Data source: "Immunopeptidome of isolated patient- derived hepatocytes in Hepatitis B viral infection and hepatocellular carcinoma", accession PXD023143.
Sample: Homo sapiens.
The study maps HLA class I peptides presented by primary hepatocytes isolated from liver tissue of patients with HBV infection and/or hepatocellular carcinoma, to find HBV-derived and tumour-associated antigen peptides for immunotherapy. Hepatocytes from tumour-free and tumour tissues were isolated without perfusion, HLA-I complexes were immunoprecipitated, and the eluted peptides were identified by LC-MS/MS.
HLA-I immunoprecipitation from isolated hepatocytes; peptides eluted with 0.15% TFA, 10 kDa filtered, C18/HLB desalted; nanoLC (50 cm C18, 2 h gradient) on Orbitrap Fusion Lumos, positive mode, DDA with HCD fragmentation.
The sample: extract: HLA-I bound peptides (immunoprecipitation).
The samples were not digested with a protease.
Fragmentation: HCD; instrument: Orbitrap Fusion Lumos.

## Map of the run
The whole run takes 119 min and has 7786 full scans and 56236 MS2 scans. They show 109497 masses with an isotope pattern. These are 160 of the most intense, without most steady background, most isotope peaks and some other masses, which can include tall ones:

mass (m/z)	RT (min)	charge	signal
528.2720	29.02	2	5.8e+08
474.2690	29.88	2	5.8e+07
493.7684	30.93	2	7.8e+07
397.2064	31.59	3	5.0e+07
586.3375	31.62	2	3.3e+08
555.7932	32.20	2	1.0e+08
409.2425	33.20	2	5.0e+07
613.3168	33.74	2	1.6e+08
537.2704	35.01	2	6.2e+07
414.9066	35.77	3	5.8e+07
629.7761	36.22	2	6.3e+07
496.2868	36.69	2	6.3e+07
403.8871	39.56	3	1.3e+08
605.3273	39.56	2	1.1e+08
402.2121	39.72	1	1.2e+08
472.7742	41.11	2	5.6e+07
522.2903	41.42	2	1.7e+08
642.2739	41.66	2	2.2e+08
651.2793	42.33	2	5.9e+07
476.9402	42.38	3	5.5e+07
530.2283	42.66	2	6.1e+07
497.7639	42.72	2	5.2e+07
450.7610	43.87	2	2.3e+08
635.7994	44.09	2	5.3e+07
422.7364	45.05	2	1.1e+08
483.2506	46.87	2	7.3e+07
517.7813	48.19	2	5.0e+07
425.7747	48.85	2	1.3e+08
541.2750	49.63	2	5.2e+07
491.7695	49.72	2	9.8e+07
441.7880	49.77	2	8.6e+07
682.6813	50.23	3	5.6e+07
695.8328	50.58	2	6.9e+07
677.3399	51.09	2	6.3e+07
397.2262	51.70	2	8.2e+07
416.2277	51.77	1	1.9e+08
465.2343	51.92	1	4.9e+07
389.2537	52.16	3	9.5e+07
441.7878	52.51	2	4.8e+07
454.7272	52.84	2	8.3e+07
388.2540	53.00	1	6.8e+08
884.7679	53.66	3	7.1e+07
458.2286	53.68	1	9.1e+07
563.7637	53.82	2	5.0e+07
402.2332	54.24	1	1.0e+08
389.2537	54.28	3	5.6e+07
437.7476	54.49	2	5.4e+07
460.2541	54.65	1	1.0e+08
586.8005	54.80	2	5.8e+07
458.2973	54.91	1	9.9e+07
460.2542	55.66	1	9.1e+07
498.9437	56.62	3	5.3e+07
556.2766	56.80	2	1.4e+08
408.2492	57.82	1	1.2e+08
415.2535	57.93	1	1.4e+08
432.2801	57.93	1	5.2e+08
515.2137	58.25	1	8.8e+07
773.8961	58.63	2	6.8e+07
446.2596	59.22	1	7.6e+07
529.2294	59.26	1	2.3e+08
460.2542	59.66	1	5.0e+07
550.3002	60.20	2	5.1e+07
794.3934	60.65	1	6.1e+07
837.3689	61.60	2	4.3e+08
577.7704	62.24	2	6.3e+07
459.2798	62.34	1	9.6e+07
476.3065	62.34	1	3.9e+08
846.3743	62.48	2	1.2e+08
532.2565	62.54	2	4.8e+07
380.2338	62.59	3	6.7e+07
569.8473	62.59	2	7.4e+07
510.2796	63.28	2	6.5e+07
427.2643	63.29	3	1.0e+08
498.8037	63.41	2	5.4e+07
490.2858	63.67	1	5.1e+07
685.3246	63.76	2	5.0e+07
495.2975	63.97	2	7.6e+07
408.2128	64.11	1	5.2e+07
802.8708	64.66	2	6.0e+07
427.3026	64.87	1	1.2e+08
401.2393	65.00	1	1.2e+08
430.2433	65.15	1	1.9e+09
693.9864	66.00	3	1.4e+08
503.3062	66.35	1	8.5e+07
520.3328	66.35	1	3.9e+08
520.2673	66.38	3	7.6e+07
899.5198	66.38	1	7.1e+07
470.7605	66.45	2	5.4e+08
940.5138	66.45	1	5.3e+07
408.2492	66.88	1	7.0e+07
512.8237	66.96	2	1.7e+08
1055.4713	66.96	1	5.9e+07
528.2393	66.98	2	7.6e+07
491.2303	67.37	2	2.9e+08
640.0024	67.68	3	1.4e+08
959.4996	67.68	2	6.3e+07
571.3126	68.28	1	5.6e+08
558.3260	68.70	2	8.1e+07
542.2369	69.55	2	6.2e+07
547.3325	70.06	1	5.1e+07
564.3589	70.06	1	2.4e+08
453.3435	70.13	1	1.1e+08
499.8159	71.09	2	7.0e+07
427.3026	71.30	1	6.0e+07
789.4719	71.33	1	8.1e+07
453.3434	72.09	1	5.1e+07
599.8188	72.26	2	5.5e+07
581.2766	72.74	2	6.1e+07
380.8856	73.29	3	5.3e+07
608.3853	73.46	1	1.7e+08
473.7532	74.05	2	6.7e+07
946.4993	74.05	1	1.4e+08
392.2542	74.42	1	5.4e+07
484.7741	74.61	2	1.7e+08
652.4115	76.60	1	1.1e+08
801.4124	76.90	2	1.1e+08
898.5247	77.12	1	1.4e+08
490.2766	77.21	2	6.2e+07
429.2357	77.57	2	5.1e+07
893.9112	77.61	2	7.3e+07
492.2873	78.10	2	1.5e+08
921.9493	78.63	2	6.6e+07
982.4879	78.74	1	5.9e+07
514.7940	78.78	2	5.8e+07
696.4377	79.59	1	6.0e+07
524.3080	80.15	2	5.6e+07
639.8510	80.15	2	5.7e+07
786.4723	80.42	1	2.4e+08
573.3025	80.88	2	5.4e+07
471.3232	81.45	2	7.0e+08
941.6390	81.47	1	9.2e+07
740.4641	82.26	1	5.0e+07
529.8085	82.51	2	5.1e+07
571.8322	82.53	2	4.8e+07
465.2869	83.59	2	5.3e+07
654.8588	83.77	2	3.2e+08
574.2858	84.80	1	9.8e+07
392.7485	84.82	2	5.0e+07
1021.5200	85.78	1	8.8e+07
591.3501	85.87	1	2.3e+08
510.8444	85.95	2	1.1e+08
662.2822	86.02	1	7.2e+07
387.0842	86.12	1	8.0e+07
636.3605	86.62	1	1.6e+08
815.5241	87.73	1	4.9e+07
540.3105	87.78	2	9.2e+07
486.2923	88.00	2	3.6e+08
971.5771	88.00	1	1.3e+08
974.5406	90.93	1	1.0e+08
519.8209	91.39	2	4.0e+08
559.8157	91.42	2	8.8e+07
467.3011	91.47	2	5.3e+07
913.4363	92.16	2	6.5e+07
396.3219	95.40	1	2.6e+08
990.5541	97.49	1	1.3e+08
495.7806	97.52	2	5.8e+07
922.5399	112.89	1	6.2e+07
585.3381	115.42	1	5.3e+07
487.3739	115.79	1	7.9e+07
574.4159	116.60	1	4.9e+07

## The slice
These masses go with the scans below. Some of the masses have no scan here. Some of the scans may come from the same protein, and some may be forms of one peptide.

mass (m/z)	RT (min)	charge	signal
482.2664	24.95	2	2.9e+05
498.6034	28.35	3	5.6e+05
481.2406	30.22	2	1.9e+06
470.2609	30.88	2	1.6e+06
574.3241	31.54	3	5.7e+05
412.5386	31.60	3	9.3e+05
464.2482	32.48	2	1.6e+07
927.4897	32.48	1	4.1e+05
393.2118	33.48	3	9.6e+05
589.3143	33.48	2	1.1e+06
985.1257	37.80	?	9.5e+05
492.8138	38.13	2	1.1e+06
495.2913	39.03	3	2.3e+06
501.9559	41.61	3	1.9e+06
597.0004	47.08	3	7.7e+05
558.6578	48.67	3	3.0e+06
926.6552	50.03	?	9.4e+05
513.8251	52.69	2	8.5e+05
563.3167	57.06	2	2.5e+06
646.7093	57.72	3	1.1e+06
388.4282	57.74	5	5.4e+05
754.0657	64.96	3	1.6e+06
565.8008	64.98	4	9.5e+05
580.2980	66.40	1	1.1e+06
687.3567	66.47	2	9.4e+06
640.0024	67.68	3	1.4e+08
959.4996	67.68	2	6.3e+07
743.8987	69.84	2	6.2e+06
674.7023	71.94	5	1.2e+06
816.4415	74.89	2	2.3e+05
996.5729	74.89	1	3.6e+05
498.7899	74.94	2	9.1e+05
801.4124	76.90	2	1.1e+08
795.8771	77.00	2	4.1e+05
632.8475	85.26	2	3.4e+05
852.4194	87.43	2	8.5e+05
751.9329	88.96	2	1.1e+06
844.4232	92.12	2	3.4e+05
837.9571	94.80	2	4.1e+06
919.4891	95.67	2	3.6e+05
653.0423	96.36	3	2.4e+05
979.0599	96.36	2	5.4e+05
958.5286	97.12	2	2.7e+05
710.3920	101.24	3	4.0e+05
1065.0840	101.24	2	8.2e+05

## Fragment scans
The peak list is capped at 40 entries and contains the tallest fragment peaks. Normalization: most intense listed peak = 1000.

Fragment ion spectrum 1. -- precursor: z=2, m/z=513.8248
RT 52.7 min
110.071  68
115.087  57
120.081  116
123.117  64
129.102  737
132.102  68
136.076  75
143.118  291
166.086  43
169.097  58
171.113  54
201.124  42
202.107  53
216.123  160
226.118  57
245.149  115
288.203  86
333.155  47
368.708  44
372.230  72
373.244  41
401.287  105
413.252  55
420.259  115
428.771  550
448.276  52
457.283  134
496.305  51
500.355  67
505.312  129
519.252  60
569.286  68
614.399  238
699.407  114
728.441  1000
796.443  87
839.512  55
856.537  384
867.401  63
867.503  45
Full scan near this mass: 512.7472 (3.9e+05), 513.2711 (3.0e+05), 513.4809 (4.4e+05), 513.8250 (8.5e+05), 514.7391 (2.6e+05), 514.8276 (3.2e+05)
Candidate: GIKNNVIRL
Est. probability: 0.99
Marked peaks:
m/z 132.102: y1
m/z 288.203: y2
m/z 401.287: y3
m/z 500.355: y4
m/z 614.399: y5
m/z 728.441: y6
m/z 856.537: y7
m/z 428.771: y7++
m/z 171.113: b2
m/z 413.252: b4
m/z 448.276: b8++
m/z 839.512: y7-NH3
m/z 420.259: y7-NH3++
m/z 143.118: a2
m/z 505.312: precursor-NH3++

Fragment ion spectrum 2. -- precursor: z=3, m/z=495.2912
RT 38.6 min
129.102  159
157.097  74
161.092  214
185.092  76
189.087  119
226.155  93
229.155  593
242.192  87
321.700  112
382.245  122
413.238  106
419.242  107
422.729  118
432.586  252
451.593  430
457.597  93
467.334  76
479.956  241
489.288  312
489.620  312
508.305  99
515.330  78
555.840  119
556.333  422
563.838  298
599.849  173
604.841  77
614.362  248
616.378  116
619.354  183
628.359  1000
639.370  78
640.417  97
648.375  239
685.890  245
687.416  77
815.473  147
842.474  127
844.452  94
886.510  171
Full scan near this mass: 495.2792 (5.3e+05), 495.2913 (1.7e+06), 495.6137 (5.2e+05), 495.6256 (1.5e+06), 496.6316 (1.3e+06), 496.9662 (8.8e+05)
Candidate: RKILESDRKEPL
Est. probability: 0.90
Marked peaks:
m/z 229.155: y2
m/z 321.700: y5++
m/z 844.452: y7
m/z 422.729: y7++
m/z 640.417: b5
m/z 842.474: b7
m/z 563.838: b9++
m/z 628.359: b10++
m/z 619.354: b10-H2O++
m/z 489.288: precursor-H2O+++
m/z 489.620: precursor-NH3+++

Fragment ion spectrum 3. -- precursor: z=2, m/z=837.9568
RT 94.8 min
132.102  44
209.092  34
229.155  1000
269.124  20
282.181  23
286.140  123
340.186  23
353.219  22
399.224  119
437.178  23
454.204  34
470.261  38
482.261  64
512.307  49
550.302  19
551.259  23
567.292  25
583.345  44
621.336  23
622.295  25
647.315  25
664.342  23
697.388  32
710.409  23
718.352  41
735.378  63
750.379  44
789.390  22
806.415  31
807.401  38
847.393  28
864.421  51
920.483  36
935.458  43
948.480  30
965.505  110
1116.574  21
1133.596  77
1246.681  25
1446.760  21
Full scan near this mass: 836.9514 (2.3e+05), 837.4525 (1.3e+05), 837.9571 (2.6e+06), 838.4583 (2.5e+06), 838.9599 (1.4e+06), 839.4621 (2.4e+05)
Candidate: DGILIAGGPGNPALAEPL
Est. probability: 0.99
Marked peaks:
m/z 132.102: y1
m/z 229.155: y2
m/z 710.409: y7
m/z 286.140: b3
m/z 399.224: b4
m/z 512.307: b5
m/z 583.345: b6
m/z 697.388: b8
m/z 965.505: b11
m/z 1133.596: b13
m/z 1246.681: b14
m/z 1446.760: b16
m/z 340.186: y3-H2O
m/z 948.480: b11-NH3
m/z 1116.574: b13-NH3
m/z 269.124: int. PGN
m/z 282.181: int. PAL
m/z 353.219: int. PALA
m/z 482.261: int. PALAE
m/z 550.302: int. PGNPAL

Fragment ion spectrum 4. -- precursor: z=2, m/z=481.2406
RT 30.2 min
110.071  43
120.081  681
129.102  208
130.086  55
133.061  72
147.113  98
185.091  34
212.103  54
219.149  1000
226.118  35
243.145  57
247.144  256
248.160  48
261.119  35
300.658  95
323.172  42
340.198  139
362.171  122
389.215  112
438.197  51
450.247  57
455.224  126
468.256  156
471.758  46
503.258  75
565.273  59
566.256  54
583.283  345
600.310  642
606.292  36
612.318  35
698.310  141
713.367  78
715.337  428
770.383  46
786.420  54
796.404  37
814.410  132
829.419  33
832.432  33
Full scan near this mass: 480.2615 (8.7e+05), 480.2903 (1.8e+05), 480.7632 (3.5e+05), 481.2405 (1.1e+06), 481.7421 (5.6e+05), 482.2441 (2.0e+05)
Candidate: FVDPNKQN
Est. probability: 0.99
Marked peaks:
m/z 133.061: y1
m/z 261.119: y2
m/z 389.215: y3
m/z 503.258: y4
m/z 600.310: y5
m/z 300.658: y5++
m/z 715.337: y6
m/z 814.410: y7
m/z 247.144: b2
m/z 362.171: b3
m/z 829.419: b7
m/z 583.283: y5-NH3
m/z 698.310: y6-NH3
m/z 219.149: a2
m/z 212.103: int. PN
m/z 243.145: int. NK
m/z 340.198: int. PNK
m/z 455.224: int. DPNK
m/z 468.256: int. PNKQ
m/z 120.081: immonium F

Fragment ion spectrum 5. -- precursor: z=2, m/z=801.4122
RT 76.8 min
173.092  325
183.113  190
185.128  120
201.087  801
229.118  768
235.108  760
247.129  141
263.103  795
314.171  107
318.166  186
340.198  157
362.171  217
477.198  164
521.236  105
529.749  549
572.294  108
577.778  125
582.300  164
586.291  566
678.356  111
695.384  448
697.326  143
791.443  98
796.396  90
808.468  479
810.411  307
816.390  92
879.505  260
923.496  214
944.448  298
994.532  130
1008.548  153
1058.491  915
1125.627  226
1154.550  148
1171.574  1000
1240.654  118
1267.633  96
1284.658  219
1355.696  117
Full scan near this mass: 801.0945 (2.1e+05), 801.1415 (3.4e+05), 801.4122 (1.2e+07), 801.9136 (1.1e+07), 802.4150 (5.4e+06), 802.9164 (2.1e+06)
Candidate: DFVDPNKQNLIAEV
Est. probability: 0.99
Marked peaks:
m/z 247.129: y2
m/z 318.166: y3
m/z 1125.627: y10
m/z 1240.654: y11
m/z 263.103: b2
m/z 362.171: b3
m/z 477.198: b4
m/z 816.390: b7
m/z 944.448: b8
m/z 1058.491: b9
m/z 529.749: b9++
m/z 1171.574: b10
m/z 586.291: b10++
m/z 1284.658: b11
m/z 1355.696: b12
m/z 678.356: b12++
m/z 229.118: y2-H2O
m/z 521.236: b9-NH3++
m/z 1154.550: b10-NH3
m/z 577.778: b10-NH3++
m/z 1267.633: b11-NH3
m/z 235.108: a2
m/z 173.092: int. AE-CO
m/z 185.128: int. IA
m/z 201.087: int. AE
m/z 314.171: int. IAE
m/z 340.198: int. PNK
m/z 582.300: int. PNKQN
m/z 695.384: int. PNKQNL

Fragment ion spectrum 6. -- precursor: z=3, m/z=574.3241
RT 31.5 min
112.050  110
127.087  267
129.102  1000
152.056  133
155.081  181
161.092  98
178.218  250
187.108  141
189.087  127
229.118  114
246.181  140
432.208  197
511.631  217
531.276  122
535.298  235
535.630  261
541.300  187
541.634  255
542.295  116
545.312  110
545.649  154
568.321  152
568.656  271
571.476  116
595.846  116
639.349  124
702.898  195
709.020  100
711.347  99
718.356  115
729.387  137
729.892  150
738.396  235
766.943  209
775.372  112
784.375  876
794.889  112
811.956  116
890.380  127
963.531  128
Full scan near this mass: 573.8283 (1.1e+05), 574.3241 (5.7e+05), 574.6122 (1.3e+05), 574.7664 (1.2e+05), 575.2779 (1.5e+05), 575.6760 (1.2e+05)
Candidate: STKDVKVYGKGNPTKV
Est. probability: 0.90
Marked peaks:
m/z 246.181: y2
m/z 963.531: y9
m/z 595.846: y11++
m/z 702.898: y13++
m/z 766.943: y14++
m/z 511.631: y14+++
m/z 545.312: y15+++
m/z 189.087: b2
m/z 432.208: b4
m/z 531.276: b5
m/z 639.349: b12++
m/z 738.396: b14++
m/z 541.300: y5-NH3
m/z 729.387: b14-H2O++
m/z 161.092: a2
m/z 568.321: precursor-H2O+++
m/z 545.649: y15+++ iso1
m/z 568.656: precursor-H2O+++ iso1
m/z 729.892: b14-H2O++ iso1

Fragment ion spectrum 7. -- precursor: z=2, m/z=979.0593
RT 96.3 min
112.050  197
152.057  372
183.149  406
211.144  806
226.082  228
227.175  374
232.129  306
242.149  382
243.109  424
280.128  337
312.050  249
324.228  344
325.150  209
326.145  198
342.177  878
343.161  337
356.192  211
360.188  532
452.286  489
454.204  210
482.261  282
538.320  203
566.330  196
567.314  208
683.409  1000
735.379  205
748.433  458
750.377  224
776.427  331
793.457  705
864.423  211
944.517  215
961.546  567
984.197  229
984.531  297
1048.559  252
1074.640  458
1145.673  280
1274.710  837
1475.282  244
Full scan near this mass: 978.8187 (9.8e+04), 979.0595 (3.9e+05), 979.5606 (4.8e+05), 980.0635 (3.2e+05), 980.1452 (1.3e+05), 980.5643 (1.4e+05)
Candidate: ILIAGGPGNPALAEPLIQNV
Est. probability: 0.90
Marked peaks:
m/z 232.129: y2
m/z 360.188: y3
m/z 683.409: y6
m/z 227.175: b2
m/z 793.457: b9
m/z 961.546: b11
m/z 1074.640: b12
m/z 1145.673: b13
m/z 1274.710: b14
m/z 342.177: y3-H2O
m/z 343.161: y3-NH3
m/z 776.427: b9-NH3
m/z 944.517: b11-NH3
m/z 242.149: int. IAG
m/z 324.228: int. PLI
m/z 326.145: int. GPGN
m/z 356.192: int. IQN
m/z 452.286: int. PLIQ
m/z 482.261: int. PALAE
m/z 566.330: int. PLIQN

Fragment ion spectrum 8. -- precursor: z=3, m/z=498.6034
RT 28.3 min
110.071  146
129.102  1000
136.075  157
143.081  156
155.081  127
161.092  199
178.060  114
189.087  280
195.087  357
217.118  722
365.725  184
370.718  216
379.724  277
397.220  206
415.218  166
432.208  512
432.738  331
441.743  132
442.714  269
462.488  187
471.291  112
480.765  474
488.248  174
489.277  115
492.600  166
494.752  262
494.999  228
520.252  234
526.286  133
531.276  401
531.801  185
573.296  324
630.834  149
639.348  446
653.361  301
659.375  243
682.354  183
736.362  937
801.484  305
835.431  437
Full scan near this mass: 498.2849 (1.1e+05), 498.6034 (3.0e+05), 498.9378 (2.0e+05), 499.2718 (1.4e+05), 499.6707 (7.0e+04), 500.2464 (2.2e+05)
Relative to scan 6, the neutral mass is about 227.16 Da lighter. Recurring here: that scan's b2, b4, b5 and b12++. Shifted by that mass, divided by the ion's charge: that scan's y9 to 736.362 (y7 here), y14++ to 653.361 (y12++ here).
Candidate: STKDVKVYGKGNPT
Est. probability: 0.99
Marked peaks:
m/z 217.118: y2
m/z 573.296: y6
m/z 736.362: y7
m/z 835.431: y8
m/z 531.801: y10++
m/z 653.361: y12++
m/z 189.087: b2
m/z 432.208: b4
m/z 531.276: b5
m/z 659.375: b6
m/z 379.724: b7++
m/z 639.348: b12++
m/z 370.718: b7-H2O++
m/z 480.765: b9-H2O++
m/z 630.834: b12-NH3++
m/z 161.092: a2
m/z 492.600: precursor-H2O+++
m/z 397.220: int. KGNP
m/z 471.291: int. KDVK
m/z 136.075: immonium Y

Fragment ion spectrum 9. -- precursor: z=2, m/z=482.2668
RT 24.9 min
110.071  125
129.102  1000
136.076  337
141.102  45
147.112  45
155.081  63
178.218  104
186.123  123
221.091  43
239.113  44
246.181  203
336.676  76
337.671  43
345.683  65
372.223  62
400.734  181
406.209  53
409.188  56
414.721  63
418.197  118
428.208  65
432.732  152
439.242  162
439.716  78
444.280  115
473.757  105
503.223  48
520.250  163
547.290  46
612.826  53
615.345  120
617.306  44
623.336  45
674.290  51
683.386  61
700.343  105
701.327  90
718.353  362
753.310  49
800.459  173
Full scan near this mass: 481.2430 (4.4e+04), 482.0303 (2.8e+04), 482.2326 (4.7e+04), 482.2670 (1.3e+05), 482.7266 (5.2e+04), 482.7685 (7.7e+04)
Candidate: YGKGNPTKV
Est. probability: 0.99
Marked peaks:
m/z 246.181: y2
m/z 444.280: y4
m/z 615.345: y6
m/z 372.223: y7++
m/z 800.459: y8
m/z 400.734: y8++
m/z 221.091: b2
m/z 406.209: b4
m/z 520.250: b5
m/z 617.306: b6
m/z 718.353: b7
m/z 503.223: b5-NH3
m/z 700.343: b7-H2O
m/z 701.327: b7-NH3
m/z 414.721: b8-H2O++
m/z 473.757: precursor-NH3++
m/z 186.123: int. GK
m/z 136.076: immonium Y

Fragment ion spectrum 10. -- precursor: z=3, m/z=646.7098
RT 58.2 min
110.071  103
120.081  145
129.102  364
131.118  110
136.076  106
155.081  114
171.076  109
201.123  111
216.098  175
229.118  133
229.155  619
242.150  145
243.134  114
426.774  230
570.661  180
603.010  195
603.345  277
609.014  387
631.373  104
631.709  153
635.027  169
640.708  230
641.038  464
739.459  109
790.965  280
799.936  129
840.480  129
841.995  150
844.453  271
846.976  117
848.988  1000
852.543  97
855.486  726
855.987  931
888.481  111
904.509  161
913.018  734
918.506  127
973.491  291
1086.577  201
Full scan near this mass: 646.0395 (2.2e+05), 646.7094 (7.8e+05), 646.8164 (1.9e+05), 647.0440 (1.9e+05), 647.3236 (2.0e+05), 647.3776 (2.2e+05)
Against scan 2, the neutral mass is about 454.26 Da heavier. Recurring here: scan 2's y2 and y7. Moved by the same mass, divided by the ion's charge: scan 2's b9++ to 790.965 (b13++ here), b10++ to 855.486 (b14++ here).
Candidate: IQNVRKILESDRKEPL
Est. probability: 0.99
Marked peaks:
m/z 229.155: y2
m/z 844.453: y7
m/z 973.491: y8
m/z 1086.577: y9
m/z 848.988: y14++
m/z 913.018: y15++
m/z 609.014: y15+++
m/z 242.150: b2
m/z 739.459: b6
m/z 852.543: b7
m/z 426.774: b7++
m/z 790.965: b13++
m/z 855.486: b14++
m/z 840.480: y14-NH3++
m/z 904.509: y15-NH3++
m/z 846.976: b14-NH3++
m/z 640.708: precursor-H2O+++
m/z 641.038: precursor-NH3+++
m/z 243.134: int. LE
m/z 855.987: b14++ iso1

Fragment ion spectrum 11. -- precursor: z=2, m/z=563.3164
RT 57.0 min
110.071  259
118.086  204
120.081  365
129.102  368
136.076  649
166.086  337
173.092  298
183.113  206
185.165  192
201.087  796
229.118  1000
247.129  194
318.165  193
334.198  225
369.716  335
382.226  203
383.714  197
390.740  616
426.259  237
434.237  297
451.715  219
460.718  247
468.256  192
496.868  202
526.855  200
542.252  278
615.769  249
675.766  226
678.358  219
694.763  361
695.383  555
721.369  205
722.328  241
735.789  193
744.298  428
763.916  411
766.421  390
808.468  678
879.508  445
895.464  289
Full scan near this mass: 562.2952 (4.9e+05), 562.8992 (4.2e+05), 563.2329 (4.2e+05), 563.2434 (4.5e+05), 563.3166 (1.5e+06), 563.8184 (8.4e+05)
Against scan 5, this peptide measures about 476.19 Da lighter. Recurring here: scan 5's y2 and y3. Moved by the same mass: scan 5's b8 to 468.256 (b4 here), b10 to 695.383 (b6 here), b11 to 808.468 (b7 here), b12 to 879.508 (b8 here).
Candidate: PNKQNLIAEV
Est. probability: 0.99
Marked peaks:
m/z 118.086: y1
m/z 247.129: y2
m/z 318.165: y3
m/z 468.256: b4
m/z 695.383: b6
m/z 808.468: b7
m/z 879.508: b8
m/z 229.118: y2-H2O
m/z 678.358: b6-NH3

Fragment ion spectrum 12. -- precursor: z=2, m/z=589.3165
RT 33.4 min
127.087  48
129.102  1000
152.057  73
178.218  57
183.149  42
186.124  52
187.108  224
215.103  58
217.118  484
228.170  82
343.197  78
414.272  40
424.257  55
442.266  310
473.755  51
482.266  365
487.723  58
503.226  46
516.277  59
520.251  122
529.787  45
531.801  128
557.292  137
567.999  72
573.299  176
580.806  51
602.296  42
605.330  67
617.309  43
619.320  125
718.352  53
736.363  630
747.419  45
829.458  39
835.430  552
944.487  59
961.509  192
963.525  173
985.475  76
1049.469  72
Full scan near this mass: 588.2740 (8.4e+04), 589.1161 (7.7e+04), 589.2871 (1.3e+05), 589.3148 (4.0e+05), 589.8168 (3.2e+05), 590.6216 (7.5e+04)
Relative to scan 8, the neutral mass is about 316.17 Da lighter. Recurring here: that scan's y2, y6, y7, y8 and y10++. Moved by the same mass: that scan's b5 to 215.103 (b2 here), b6 to 343.197 (b3 here).
Candidate: DVKVYGKGNPT
Est. probability: 0.99
Marked peaks:
m/z 217.118: y2
m/z 516.277: y5
m/z 573.299: y6
m/z 736.363: y7
m/z 835.430: y8
m/z 963.525: y9
m/z 482.266: y9++
m/z 531.801: y10++
m/z 215.103: b2
m/z 343.197: b3
m/z 442.266: b4
m/z 605.330: b5
m/z 961.509: b9
m/z 529.787: b10++
m/z 718.352: y7-H2O
m/z 473.755: y9-NH3++
m/z 424.257: b4-H2O
m/z 829.458: b8-H2O
m/z 944.487: b9-NH3
m/z 187.108: a2
m/z 414.272: a4
m/z 580.806: precursor-NH3++
m/z 186.124: int. GK
m/z 228.170: int. VK

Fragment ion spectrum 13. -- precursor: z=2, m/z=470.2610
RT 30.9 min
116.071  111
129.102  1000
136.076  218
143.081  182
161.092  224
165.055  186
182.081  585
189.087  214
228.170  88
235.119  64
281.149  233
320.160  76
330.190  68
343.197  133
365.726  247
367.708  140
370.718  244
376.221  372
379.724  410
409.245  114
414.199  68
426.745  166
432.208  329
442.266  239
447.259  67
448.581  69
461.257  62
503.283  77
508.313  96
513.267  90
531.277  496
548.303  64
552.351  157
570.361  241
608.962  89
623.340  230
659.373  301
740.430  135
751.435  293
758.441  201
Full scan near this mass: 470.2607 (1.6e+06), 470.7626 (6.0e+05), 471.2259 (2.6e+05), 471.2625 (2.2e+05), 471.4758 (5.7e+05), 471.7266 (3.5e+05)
Relative to scan 8, this peptide measures about 554.28 Da lighter. Shared peaks include that scan's b2, b4, b5, b6 and b7++. Moved by the same mass, divided by the ion's charge: scan 8's y7 to 182.081 (y1 here), y8 to 281.149 (y2 here), y12++ to 376.221 (y6++ here).
Candidate: STKDVKVY
Est. probability: 0.99
Marked peaks:
m/z 182.081: y1
m/z 281.149: y2
m/z 409.245: y3
m/z 508.313: y4
m/z 623.340: y5
m/z 751.435: y6
m/z 376.221: y6++
m/z 426.745: y7++
m/z 189.087: b2
m/z 432.208: b4
m/z 531.277: b5
m/z 659.373: b6
m/z 330.190: b6++
m/z 758.441: b7
m/z 379.724: b7++
m/z 367.708: y6-NH3++
m/z 414.199: b4-H2O
m/z 513.267: b5-H2O
m/z 740.430: b7-H2O
m/z 370.718: b7-H2O++
m/z 161.092: a2
m/z 503.283: a5
m/z 461.257: precursor-H2O++
m/z 228.170: int. VK
m/z 343.197: int. KDV
m/z 442.266: int. DVKV
m/z 136.076: immonium Y

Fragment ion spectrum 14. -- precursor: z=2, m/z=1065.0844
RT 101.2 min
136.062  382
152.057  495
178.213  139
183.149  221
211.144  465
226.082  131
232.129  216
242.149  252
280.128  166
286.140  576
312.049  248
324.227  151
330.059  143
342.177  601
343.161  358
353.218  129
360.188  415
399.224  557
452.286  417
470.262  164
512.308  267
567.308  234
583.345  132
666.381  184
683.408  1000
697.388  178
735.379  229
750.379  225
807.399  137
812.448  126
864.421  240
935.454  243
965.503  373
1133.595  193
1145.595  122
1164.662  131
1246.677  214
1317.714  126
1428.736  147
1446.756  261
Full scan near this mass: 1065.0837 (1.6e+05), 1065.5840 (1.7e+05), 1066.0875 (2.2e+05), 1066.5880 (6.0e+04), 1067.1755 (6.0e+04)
Relative to scan 7, the neutral mass is about 172.05 Da heavier. The peaks in common include that scan's y2, y3 and y6. Moved by the same mass: that scan's b2 to 399.224 (b4 here), b9 to 965.503 (b11 here), b11 to 1133.595 (b13 here), b12 to 1246.677 (b14 here), b13 to 1317.714 (b15 here).
Candidate: DGILIAGGPGNPALAEPLIQNV
Est. probability: 0.99
Marked peaks:
m/z 232.129: y2
m/z 360.188: y3
m/z 683.408: y6
m/z 812.448: y7
m/z 1164.662: y11
m/z 286.140: b3
m/z 399.224: b4
m/z 512.308: b5
m/z 583.345: b6
m/z 697.388: b8
m/z 965.503: b11
m/z 1133.595: b13
m/z 1246.677: b14
m/z 1317.714: b15
m/z 1446.756: b16
m/z 342.177: y3-H2O
m/z 343.161: y3-NH3
m/z 666.381: y6-NH3
m/z 1428.736: b16-H2O
m/z 183.149: int. PL-CO
m/z 211.144: int. PL
m/z 242.149: int. IQ
m/z 324.227: int. PLI
m/z 353.218: int. PALA
m/z 452.286: int. PLIQ

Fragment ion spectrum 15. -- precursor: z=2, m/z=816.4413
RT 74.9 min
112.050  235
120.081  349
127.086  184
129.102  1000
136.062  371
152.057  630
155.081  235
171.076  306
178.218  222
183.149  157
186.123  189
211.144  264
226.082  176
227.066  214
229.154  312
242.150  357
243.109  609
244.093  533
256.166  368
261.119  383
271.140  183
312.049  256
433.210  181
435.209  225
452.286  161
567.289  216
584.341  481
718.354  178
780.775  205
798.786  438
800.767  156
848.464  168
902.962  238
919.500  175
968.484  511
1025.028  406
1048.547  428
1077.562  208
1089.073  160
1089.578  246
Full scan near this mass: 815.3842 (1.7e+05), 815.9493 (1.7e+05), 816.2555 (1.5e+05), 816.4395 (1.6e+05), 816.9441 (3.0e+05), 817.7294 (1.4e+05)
Candidate: IAGGPGNPALAEPLIQN
Est. probability: 0.90
Marked peaks:
m/z 261.119: y2
m/z 584.341: y5
m/z 242.150: b3
m/z 567.289: b7
m/z 848.464: b10
m/z 919.500: b11
m/z 1048.547: b12
m/z 243.109: y2-H2O
m/z 244.093: y2-NH3
m/z 718.354: b9-NH3
m/z 256.166: int. ALA
m/z 452.286: int. PLIQ

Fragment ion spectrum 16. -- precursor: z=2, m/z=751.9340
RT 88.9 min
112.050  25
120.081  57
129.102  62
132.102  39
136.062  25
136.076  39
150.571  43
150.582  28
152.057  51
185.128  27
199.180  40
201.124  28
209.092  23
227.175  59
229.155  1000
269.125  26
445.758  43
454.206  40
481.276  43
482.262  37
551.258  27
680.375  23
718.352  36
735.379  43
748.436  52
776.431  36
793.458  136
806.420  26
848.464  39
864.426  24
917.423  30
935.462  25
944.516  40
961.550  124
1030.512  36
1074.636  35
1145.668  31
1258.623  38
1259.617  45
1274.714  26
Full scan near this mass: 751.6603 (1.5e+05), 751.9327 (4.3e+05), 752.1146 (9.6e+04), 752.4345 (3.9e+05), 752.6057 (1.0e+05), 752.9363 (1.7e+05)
Relative to scan 3, the neutral mass is about 172.05 Da lighter. The peaks in common include scan 3's y1 and y2. Moved by the same mass: scan 3's b4 to 227.175 (b2 here), b11 to 793.458 (b9 here), b13 to 961.550 (b11 here), b14 to 1074.636 (b12 here), b16 to 1274.714 (b14 here).
Candidate: ILIAGGPGNPALAEPL
Est. probability: 0.90
Marked peaks:
m/z 132.102: y1
m/z 229.155: y2
m/z 227.175: b2
m/z 793.458: b9
m/z 961.550: b11
m/z 1074.636: b12
m/z 1145.668: b13
m/z 1274.714: b14
m/z 776.431: b9-NH3
m/z 944.516: b11-NH3
m/z 199.180: a2
m/z 185.128: int. IA
m/z 269.125: int. PGN
m/z 482.262: int. PALAE

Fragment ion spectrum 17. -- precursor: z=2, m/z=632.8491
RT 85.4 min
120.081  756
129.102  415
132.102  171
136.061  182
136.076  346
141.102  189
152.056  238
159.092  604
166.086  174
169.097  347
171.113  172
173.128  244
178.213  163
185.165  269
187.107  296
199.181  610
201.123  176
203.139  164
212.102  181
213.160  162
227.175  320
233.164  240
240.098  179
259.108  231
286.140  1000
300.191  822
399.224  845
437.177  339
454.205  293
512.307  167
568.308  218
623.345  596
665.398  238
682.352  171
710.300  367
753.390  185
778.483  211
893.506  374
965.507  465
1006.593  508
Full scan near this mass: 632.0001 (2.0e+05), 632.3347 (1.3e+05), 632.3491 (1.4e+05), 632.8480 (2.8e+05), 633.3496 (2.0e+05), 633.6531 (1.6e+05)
Compared with scan 3, the neutral mass is about 410.22 Da lighter. Recurring here: that scan's b3, b4, b5, b11 and y1. Moved by the same mass: scan 3's y7 to 300.191 (y3 here).
Candidate: DGILIAGGPGNPAL
Est. probability: 0.99
Marked peaks:
m/z 132.102: y1
m/z 203.139: y2
m/z 300.191: y3
m/z 568.308: y6
m/z 682.352: y8
m/z 753.390: y9
m/z 286.140: b3
m/z 399.224: b4
m/z 512.307: b5
m/z 965.507: b11
m/z 212.102: int. GGP

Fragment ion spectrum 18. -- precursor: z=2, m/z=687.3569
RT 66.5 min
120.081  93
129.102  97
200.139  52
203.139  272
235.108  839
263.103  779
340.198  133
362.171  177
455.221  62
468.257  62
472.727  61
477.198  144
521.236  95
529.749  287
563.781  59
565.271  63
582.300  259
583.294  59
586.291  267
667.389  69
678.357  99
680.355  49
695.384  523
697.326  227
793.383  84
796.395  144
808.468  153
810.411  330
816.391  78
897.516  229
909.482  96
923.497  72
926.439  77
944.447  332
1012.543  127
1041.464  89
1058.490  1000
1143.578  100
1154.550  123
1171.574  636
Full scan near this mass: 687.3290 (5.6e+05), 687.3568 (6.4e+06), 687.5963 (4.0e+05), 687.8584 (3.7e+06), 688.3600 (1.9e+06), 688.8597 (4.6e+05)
Against scan 5, the neutral mass is about 228.11 Da lighter. The peaks in common include that scan's b3, b4, b7, b8, b9, b9++, b10 and b10++. Moved by the same mass: scan 5's y10 to 897.516 (y8 here), y11 to 1012.543 (y9 here).
Candidate: DFVDPNKQNLIA
Est. probability: 0.99
Marked peaks:
m/z 203.139: y2
m/z 897.516: y8
m/z 1012.543: y9
m/z 263.103: b2
m/z 362.171: b3
m/z 477.198: b4
m/z 816.391: b7
m/z 944.447: b8
m/z 472.727: b8++
m/z 1058.490: b9
m/z 529.749: b9++
m/z 1171.574: b10
m/z 586.291: b10++
m/z 926.439: b8-H2O
m/z 1041.464: b9-NH3
m/z 521.236: b9-NH3++
m/z 1154.550: b10-NH3
m/z 235.108: a2
m/z 1143.578: a10
m/z 678.357: precursor-H2O++
m/z 340.198: int. PNK
m/z 455.221: int. DPNK
m/z 468.257: int. PNKQ
m/z 582.300: int. PNKQN
m/z 695.384: int. PNKQNL
m/z 120.081: immonium F

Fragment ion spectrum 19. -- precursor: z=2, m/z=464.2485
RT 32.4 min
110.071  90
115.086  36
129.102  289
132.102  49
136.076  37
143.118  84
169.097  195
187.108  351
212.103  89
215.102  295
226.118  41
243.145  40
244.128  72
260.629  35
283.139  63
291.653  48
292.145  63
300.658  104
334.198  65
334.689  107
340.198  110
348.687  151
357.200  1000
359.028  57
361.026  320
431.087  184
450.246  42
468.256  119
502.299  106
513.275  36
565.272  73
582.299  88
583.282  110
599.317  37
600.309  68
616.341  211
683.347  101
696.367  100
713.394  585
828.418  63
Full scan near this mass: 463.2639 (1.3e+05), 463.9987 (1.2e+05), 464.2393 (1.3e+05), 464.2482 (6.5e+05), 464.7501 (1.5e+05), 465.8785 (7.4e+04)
Candidate: VDPNKQNL
Est. probability: 0.99
Marked peaks:
m/z 132.102: y1
m/z 502.299: y4
m/z 616.341: y5
m/z 713.394: y6
m/z 357.200: y6++
m/z 828.418: y7
m/z 215.102: b2
m/z 599.317: y5-NH3
m/z 696.367: y6-NH3
m/z 348.687: y6-NH3++
m/z 187.108: a2
m/z 212.103: int. PN
m/z 243.145: int. NK
m/z 340.198: int. PNK
m/z 468.256: int. PNKQ
m/z 582.299: int. PNKQN

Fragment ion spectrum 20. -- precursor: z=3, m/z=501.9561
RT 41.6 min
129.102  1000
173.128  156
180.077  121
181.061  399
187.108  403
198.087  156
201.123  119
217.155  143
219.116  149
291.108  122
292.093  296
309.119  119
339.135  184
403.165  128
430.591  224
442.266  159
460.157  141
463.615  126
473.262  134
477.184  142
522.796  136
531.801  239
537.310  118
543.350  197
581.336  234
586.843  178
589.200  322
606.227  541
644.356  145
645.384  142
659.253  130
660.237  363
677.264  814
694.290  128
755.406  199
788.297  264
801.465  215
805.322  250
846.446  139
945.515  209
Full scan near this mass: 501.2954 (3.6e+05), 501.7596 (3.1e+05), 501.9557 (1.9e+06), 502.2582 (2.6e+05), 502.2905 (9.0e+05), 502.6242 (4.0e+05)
Relative to scan 12, the neutral mass is about 326.23 Da heavier. The peaks in common include scan 12's b4. Moved by the same mass, divided by the ion's charge: that scan's y2 to 543.350 (y5 here), y9++ to 645.384 (y12++ here).
Candidate: DVKVYGKGNPTKVV
Est. probability: 0.90
Marked peaks:
m/z 217.155: y2
m/z 173.128: y3++
m/z 543.350: y5
m/z 531.801: y10++
m/z 581.336: y11++
m/z 645.384: y12++
m/z 430.591: y12+++
m/z 463.615: y13+++
m/z 442.266: b4
m/z 644.356: b12++
m/z 522.796: y10-H2O++
m/z 187.108: a2

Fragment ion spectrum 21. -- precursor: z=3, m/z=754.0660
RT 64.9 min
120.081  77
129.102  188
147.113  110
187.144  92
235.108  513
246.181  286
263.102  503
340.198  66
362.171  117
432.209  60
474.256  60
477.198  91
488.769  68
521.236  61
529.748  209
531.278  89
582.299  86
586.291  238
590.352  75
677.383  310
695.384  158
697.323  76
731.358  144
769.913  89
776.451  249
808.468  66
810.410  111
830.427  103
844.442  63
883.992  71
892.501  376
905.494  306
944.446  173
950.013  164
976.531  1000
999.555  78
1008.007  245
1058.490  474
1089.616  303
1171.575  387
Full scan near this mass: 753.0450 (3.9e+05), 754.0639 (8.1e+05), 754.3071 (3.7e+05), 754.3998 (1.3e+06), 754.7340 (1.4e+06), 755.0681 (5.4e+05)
Relative to scan 5, the neutral mass is about 658.37 Da heavier. Shared peaks include that scan's b2, b3, b4, b8, b9, b9++, b10 and b10++. Shifted by that mass: scan 5's y2 to 905.494 (y8 here), y3 to 976.531 (y9 here).
Candidate: DFVDPNKQNLIAEVSTKDVK
Est. probability: 0.99
Marked peaks:
m/z 147.113: y1
m/z 246.181: y2
m/z 590.352: y5
m/z 677.383: y6
m/z 776.451: y7
m/z 905.494: y8
m/z 976.531: y9
m/z 488.769: y9++
m/z 1089.616: y10
m/z 892.501: y16++
m/z 950.013: y17++
m/z 999.555: y18++
m/z 263.102: b2
m/z 362.171: b3
m/z 477.198: b4
m/z 944.446: b8
m/z 1058.490: b9
m/z 529.748: b9++
m/z 1171.575: b10
m/z 586.291: b10++
m/z 1008.007: b18++
m/z 129.102: y1-H2O
m/z 883.992: y16-NH3++
m/z 521.236: b9-NH3++
m/z 235.108: a2
m/z 340.198: int. PNK
m/z 432.209: int. STKD
m/z 582.299: int. PNKQN
m/z 695.384: int. PNKQNL
m/z 120.081: immonium F

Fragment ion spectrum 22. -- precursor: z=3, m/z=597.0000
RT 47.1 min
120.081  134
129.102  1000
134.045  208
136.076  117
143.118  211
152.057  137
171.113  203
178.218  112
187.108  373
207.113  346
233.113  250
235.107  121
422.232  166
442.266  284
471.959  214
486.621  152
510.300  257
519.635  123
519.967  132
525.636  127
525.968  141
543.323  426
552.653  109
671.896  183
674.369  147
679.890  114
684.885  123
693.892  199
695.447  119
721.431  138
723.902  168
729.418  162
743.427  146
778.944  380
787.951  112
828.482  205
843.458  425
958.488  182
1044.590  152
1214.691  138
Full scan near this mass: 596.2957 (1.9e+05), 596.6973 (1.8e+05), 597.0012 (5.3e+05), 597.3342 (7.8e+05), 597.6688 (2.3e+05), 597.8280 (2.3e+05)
Compared with scan 20, this peptide measures about 285.13 Da heavier. Recurring here: that scan's b4. Moved by the same mass, divided by the ion's charge: scan 20's y5 to 828.482 (y8 here), y10++ to 674.369 (y13++ here), y11++ to 723.902 (y14++ here), y12++ to 787.951 (y15++ here), y12+++ to 525.636 (y15+++ here).
Candidate: DVKVYGKGNPTKVVAVD
Est. probability: 0.99
Marked peaks:
m/z 134.045: y1
m/z 233.113: y2
m/z 828.482: y8
m/z 674.369: y13++
m/z 723.902: y14++
m/z 787.951: y15++
m/z 525.636: y15+++
m/z 442.266: b4
m/z 693.892: b13++
m/z 743.427: b14++
m/z 778.944: b15++
m/z 684.885: b13-H2O++
m/z 187.108: a2
m/z 136.076: immonium Y
m/z 525.968: y15+++ iso1

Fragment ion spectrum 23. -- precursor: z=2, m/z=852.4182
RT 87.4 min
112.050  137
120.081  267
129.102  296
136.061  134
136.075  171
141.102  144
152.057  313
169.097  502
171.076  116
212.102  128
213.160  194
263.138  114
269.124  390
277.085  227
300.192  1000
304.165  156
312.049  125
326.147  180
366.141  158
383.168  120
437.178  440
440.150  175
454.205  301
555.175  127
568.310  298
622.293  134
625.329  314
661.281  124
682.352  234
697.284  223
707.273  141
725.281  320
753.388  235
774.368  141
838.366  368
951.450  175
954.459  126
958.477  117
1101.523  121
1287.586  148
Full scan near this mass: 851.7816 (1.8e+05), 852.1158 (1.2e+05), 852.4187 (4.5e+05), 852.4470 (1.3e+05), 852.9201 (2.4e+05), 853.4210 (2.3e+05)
Compared with scan 17, the neutral mass is about 439.14 Da heavier. The peaks in common include scan 17's y3, y6, y8 and y9. Moved by the same mass: scan 17's b3 to 725.281 (b6 here), b4 to 838.366 (b7 here), b5 to 951.450 (b8 here).
Candidate: M[+15.9949]EYDGILIAGGPGNPAL
Est. probability: 0.99
Marked peaks:
m/z 300.192: y3
m/z 568.310: y6
m/z 625.329: y7
m/z 682.352: y8
m/z 753.388: y9
m/z 277.085: b2
m/z 440.150: b3
m/z 555.175: b4
m/z 725.281: b6
m/z 838.366: b7
m/z 951.450: b8
m/z 661.281: b6-CH4SO
m/z 707.273: b6-H2O
m/z 774.368: b7-CH4SO
m/z 697.284: a6
m/z 141.102: int. PA-CO
m/z 169.097: int. PA
m/z 212.102: int. NP
m/z 269.124: int. PGN
m/z 326.147: int. GPGN
m/z 136.075: immonium Y

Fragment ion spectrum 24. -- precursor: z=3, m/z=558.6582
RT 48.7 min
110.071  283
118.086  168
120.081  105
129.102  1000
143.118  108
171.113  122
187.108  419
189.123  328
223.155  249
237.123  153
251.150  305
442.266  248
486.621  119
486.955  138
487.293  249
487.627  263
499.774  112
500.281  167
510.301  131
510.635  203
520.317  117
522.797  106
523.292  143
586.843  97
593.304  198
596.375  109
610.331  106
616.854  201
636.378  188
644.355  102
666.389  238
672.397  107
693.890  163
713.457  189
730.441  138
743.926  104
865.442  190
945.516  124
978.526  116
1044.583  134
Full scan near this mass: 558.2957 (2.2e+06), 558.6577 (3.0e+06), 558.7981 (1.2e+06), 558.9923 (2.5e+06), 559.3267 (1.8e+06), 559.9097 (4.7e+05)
Relative to scan 22, this peptide measures about 115.03 Da lighter. Recurring here: that scan's b4 and b13++. Shifted by that mass, divided by the ion's charge: scan 22's y2 to 118.086 (y1 here), y8 to 713.457 (y7 here), y13++ to 616.854 (y12++ here), y14++ to 666.389 (y13++ here), y15++ to 730.441 (y14++ here).
Candidate: DVKVYGKGNPTKVVAV
Est. probability: 0.99
Marked peaks:
m/z 118.086: y1
m/z 189.123: y2
m/z 713.457: y7
m/z 616.854: y12++
m/z 666.389: y13++
m/z 730.441: y14++
m/z 487.293: y14+++
m/z 520.317: y15+++
m/z 442.266: b4
m/z 644.355: b12++
m/z 693.890: b13++
m/z 171.113: y2-H2O
m/z 187.108: a2
m/z 596.375: int. PTKVVA
m/z 487.627: y14+++ iso1

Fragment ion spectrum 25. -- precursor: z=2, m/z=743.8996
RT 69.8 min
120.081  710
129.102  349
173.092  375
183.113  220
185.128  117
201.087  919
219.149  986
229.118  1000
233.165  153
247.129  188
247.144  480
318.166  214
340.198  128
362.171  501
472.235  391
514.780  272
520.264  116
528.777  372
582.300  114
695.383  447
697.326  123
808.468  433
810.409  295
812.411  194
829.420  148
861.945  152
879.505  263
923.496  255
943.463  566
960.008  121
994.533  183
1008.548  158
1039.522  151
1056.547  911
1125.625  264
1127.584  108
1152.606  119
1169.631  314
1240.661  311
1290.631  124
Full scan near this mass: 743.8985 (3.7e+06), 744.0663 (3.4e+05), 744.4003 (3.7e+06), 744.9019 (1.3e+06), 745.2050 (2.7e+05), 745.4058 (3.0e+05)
Compared with scan 5, this peptide measures about 115.03 Da lighter. The peaks in common include that scan's y2, y3 and y10. Shifted by that mass, divided by the ion's charge: scan 5's b3 to 247.144 (b2 here), b4 to 362.171 (b3 here), b8 to 829.420 (b7 here), b9 to 943.463 (b8 here), b9++ to 472.235 (b8++ here).
Candidate: FVDPNKQNLIAEV
Est. probability: 0.99
Marked peaks:
m/z 247.129: y2
m/z 318.166: y3
m/z 1125.625: y10
m/z 247.144: b2
m/z 362.171: b3
m/z 829.420: b7
m/z 943.463: b8
m/z 472.235: b8++
m/z 1056.547: b9
m/z 528.777: b9++
m/z 1169.631: b10
m/z 1240.661: b11
m/z 229.118: y2-H2O
m/z 1039.522: b9-NH3
m/z 520.264: b9-NH3++
m/z 1152.606: b10-NH3
m/z 219.149: a2
m/z 173.092: int. AE-CO
m/z 185.128: int. IA
m/z 201.087: int. AE
m/z 340.198: int. PNK
m/z 582.300: int. PNKQN
m/z 695.383: int. PNKQNL
m/z 120.081: immonium F

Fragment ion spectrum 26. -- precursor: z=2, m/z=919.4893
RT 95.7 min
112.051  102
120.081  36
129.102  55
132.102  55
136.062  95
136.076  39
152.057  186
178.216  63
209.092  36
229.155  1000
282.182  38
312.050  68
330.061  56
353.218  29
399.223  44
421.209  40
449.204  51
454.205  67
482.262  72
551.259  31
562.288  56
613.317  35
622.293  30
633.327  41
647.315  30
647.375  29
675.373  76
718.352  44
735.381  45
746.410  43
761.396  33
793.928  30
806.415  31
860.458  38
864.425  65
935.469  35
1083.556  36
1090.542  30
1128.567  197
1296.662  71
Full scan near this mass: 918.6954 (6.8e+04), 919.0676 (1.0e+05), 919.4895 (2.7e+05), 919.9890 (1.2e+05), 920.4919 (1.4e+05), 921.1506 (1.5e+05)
Against scan 3, this peptide measures about 163.06 Da heavier. Recurring here: scan 3's y1 and y2. Moved by the same mass: that scan's b3 to 449.204 (b4 here), b4 to 562.288 (b5 here), b5 to 675.373 (b6 here), b6 to 746.410 (b7 here), b8 to 860.458 (b9 here).
Candidate: YDGILIAGGPGNPALAEPL
Est. probability: 0.99
Marked peaks:
m/z 132.102: y1
m/z 229.155: y2
m/z 449.204: b4
m/z 562.288: b5
m/z 675.373: b6
m/z 746.410: b7
m/z 860.458: b9
m/z 1128.567: b12
m/z 1296.662: b14
m/z 421.209: a4
m/z 647.375: a6
m/z 282.182: int. PAL
m/z 353.218: int. PALA
m/z 399.223: int. DGIL
m/z 482.262: int. PALAE
m/z 136.076: immonium Y

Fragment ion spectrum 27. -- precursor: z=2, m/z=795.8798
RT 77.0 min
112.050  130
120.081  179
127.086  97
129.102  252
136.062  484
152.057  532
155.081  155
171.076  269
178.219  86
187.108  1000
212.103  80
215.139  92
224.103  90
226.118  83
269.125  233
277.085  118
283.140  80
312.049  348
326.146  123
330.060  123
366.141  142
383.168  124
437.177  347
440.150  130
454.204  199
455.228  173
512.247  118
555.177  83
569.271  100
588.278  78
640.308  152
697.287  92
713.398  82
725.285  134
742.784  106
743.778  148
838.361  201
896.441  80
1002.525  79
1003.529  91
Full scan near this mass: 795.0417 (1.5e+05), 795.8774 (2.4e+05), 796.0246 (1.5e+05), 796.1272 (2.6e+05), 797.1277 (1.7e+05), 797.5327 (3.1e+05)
Relative to scan 23, this peptide measures about 113.08 Da lighter. Shared peaks include that scan's b2, b3, b4, b6 and b7. Moved by the same mass: scan 23's y6 to 455.228 (y5 here), y7 to 512.247 (y6 here), y8 to 569.271 (y7 here), y9 to 640.308 (y8 here).
Candidate: M[+15.9949]EYDGILIAGGPGNPA
Est. probability: 0.99
Marked peaks:
m/z 187.108: y2
m/z 455.228: y5
m/z 512.247: y6
m/z 569.271: y7
m/z 640.308: y8
m/z 277.085: b2
m/z 440.150: b3
m/z 555.177: b4
m/z 725.285: b6
m/z 838.361: b7
m/z 283.140: y3-H2O
m/z 697.287: a6
m/z 212.103: int. GGP
m/z 269.125: int. PGN
m/z 326.146: int. GPGN

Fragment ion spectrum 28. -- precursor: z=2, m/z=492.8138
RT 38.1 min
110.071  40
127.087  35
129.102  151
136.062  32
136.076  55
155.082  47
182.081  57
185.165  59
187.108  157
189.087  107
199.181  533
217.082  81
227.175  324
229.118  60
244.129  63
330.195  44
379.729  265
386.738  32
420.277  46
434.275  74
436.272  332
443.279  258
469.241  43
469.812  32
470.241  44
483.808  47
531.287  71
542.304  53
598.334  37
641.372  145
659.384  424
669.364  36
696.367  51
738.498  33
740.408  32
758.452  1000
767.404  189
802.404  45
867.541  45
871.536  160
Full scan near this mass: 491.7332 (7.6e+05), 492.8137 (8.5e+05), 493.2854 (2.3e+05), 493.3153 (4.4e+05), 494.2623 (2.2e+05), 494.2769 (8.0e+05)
Candidate: LLVKRGAEV
Est. probability: 0.99
Marked peaks:
m/z 531.287: y5
m/z 659.384: y6
m/z 330.195: y6++
m/z 758.452: y7
m/z 379.729: y7++
m/z 871.536: y8
m/z 436.272: y8++
m/z 227.175: b2
m/z 738.498: b7
m/z 867.541: b8
m/z 434.275: b8++
m/z 229.118: y2-H2O
m/z 641.372: y6-H2O
m/z 199.181: a2
m/z 483.808: precursor-H2O++

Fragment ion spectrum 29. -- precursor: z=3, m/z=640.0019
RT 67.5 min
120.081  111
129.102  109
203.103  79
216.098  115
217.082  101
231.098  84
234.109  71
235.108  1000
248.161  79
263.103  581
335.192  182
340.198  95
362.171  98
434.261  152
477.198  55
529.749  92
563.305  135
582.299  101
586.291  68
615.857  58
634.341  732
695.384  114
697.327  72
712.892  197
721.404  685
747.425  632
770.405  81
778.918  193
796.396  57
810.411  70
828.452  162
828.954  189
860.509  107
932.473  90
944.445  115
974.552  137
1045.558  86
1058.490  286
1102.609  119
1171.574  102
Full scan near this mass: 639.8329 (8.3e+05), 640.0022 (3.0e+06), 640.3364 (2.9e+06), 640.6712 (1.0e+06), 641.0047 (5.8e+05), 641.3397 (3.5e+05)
Relative to scan 5, this peptide measures about 316.17 Da heavier. Shared peaks include scan 5's b2, b3, b4, b8, b9, b9++, b10 and b10++. Moved by the same mass: that scan's y2 to 563.305 (y5 here), y3 to 634.341 (y6 here).
Candidate: DFVDPNKQNLIAEVSTK
Est. probability: 0.99
Marked peaks:
m/z 248.161: y2
m/z 335.192: y3
m/z 434.261: y4
m/z 563.305: y5
m/z 634.341: y6
m/z 747.425: y7
m/z 860.509: y8
m/z 974.552: y9
m/z 1102.609: y10
m/z 615.857: y11++
m/z 721.404: y13++
m/z 778.918: y14++
m/z 828.452: y15++
m/z 263.103: b2
m/z 362.171: b3
m/z 477.198: b4
m/z 944.445: b8
m/z 1058.490: b9
m/z 529.749: b9++
m/z 1171.574: b10
m/z 586.291: b10++
m/z 129.102: y1-H2O
m/z 712.892: y13-NH3++
m/z 770.405: y14-NH3++
m/z 235.108: a2
m/z 340.198: int. PNK
m/z 582.299: int. PNKQN
m/z 695.384: int. PNKQNL
m/z 120.081: immonium F
m/z 828.954: y15++ iso1

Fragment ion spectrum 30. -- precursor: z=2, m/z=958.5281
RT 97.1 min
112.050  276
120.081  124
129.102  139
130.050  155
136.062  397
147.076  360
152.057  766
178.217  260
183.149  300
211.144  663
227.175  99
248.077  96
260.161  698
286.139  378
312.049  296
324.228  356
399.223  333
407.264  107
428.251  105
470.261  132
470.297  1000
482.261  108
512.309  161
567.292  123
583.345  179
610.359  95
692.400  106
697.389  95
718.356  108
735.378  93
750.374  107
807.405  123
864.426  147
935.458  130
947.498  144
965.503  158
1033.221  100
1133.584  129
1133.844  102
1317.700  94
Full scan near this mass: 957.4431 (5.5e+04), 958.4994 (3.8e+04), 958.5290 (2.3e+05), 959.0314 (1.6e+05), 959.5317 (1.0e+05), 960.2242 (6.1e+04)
Compared with scan 14, the neutral mass is about 213.11 Da lighter. The peaks in common include that scan's b3, b4, b5, b6, b8, b11 and b13. Moved by the same mass: scan 14's y3 to 147.076 (y1 here), y6 to 470.297 (y4 here).
Candidate: DGILIAGGPGNPALAEPLIQ
Est. probability: 0.99
Marked peaks:
m/z 147.076: y1
m/z 260.161: y2
m/z 470.297: y4
m/z 286.139: b3
m/z 399.223: b4
m/z 512.309: b5
m/z 583.345: b6
m/z 697.389: b8
m/z 965.503: b11
m/z 1133.584: b13
m/z 130.050: y1-NH3
m/z 947.498: b11-H2O
m/z 183.149: int. PL-CO
m/z 211.144: int. PL
m/z 227.175: int. IL
m/z 324.228: int. PLI
m/z 482.261: int. PALAE

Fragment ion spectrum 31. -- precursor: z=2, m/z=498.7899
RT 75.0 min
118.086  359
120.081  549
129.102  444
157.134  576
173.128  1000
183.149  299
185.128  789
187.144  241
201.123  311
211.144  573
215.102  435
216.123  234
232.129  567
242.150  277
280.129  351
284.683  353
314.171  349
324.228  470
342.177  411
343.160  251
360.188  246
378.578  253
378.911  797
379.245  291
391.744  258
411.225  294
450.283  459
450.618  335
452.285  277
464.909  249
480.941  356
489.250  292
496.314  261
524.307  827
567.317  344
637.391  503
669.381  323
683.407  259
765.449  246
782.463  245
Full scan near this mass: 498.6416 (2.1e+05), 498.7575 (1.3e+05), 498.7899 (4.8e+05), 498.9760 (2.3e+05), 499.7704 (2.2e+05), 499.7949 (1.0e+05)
Relative to scan 7, the neutral mass is about 960.54 Da lighter. Recurring here: that scan's y2, y3 and y6. Shifted by that mass: that scan's b13 to 185.128 (b2 here), b14 to 314.171 (b3 here).
Candidate: LAEPLIQNV
Est. probability: 0.99
Marked peaks:
m/z 118.086: y1
m/z 232.129: y2
m/z 360.188: y3
m/z 683.407: y6
m/z 185.128: b2
m/z 314.171: b3
m/z 411.225: b4
m/z 524.307: b5
m/z 637.391: b6
m/z 765.449: b7
m/z 215.102: y2-NH3
m/z 342.177: y3-H2O
m/z 343.160: y3-NH3
m/z 157.134: a2
m/z 496.314: a5
m/z 324.228: int. PLI
m/z 452.285: int. PLIQ

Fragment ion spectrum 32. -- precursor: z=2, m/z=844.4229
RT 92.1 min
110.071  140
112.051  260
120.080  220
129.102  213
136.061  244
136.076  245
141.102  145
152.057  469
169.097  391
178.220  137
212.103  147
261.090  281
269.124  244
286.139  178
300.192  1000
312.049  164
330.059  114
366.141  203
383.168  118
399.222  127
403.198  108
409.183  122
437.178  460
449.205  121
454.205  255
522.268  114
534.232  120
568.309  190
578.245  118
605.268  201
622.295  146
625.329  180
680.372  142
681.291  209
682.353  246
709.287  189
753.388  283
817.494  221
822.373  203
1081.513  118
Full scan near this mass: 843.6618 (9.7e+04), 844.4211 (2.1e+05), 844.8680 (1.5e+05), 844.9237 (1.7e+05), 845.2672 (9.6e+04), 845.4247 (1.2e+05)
Compared with scan 23, the neutral mass is about 15.99 Da lighter. The peaks in common include scan 23's y3, y6, y7, y8 and y9. Moved by the same mass: that scan's b2 to 261.090, b6 to 709.287, b7 to 822.373.
Candidate: MEYDGILIAGGPGNPAL
Est. probability: 0.99
Marked peaks:
m/z 300.192: y3
m/z 568.309: y6
m/z 625.329: y7
m/z 682.353: y8
m/z 753.388: y9
m/z 261.090: b2
m/z 709.287: b6
m/z 822.373: b7
m/z 681.291: a6
m/z 212.103: int. GGP
m/z 269.124: int. PGN
m/z 286.139: int. DGI
m/z 399.222: int. DGIL
m/z 449.205: int. YDGI
m/z 136.076: immonium Y

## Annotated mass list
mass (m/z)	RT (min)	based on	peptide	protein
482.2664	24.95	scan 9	YGKGNPTKV	CPS1
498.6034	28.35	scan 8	STKDVKVYGKGNPT	CPS1
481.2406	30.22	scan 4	FVDPNKQN	CPS1
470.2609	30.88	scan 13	STKDVKVY	CPS1
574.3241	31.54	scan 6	STKDVKVYGKGNPTKV	CPS1
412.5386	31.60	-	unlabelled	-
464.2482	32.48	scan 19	VDPNKQNL	CPS1
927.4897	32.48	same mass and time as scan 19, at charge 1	VDPNKQNL	CPS1
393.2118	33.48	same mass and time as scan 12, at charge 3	DVKVYGKGNPT	CPS1
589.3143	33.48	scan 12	DVKVYGKGNPT	CPS1
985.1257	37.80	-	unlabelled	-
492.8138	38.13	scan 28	LLVKRGAEV	CPS1
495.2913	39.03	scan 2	RKILESDRKEPL	CPS1
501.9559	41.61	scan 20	DVKVYGKGNPTKVV	CPS1
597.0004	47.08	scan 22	DVKVYGKGNPTKVVAVD	CPS1
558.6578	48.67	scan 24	DVKVYGKGNPTKVVAV	CPS1
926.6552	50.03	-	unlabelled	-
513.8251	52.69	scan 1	GIKNNVIRL	CPS1
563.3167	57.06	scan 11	PNKQNLIAEV	CPS1
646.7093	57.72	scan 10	IQNVRKILESDRKEPL	CPS1
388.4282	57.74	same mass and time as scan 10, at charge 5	IQNVRKILESDRKEPL	CPS1
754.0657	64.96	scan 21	DFVDPNKQNLIAEVSTKDVK	CPS1
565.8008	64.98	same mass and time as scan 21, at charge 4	DFVDPNKQNLIAEVSTKDVK	CPS1
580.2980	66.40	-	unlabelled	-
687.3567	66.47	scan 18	DFVDPNKQNLIA	CPS1
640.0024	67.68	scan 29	DFVDPNKQNLIAEVSTK	CPS1
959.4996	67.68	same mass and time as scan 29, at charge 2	DFVDPNKQNLIAEVSTK	CPS1
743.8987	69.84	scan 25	FVDPNKQNLIAEV	CPS1
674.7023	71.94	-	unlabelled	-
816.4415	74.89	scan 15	IAGGPGNPALAEPLIQN	CPS1
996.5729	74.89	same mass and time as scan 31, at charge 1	LAEPLIQNV	CPS1
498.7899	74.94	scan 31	LAEPLIQNV	CPS1
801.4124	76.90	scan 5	DFVDPNKQNLIAEV	CPS1
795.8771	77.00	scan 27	M[+15.9949]EYDGILIAGGPGNPA	CPS1
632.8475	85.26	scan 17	DGILIAGGPGNPAL	CPS1
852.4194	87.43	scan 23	M[+15.9949]EYDGILIAGGPGNPAL	CPS1
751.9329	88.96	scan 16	ILIAGGPGNPALAEPL	CPS1
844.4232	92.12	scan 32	MEYDGILIAGGPGNPAL	CPS1
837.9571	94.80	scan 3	DGILIAGGPGNPALAEPL	CPS1
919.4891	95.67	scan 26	YDGILIAGGPGNPALAEPL	CPS1
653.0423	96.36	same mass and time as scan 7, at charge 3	ILIAGGPGNPALAEPLIQNV	CPS1
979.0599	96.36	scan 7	ILIAGGPGNPALAEPLIQNV	CPS1
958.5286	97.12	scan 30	DGILIAGGPGNPALAEPLIQ	CPS1
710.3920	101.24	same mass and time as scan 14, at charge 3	DGILIAGGPGNPALAEPLIQNV	CPS1
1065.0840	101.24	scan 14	DGILIAGGPGNPALAEPLIQNV	CPS1

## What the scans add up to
- Scans 1, 2, 3, 4, 5, 6, 7, 8, 9, 10, 11, 12, 13, 14, 15, 16, 17, 18, 19, 20, 21, 22, 23, 24, 25, 26, 27, 28, 29, 30, 31 and 32: 31 peptides of Carbamoyl-phosphate synthase [ammonia], mitochondrial (CPS1, P31327). These scans cover residues 191-224, 226-242 and 254-290 of its 1500 residues.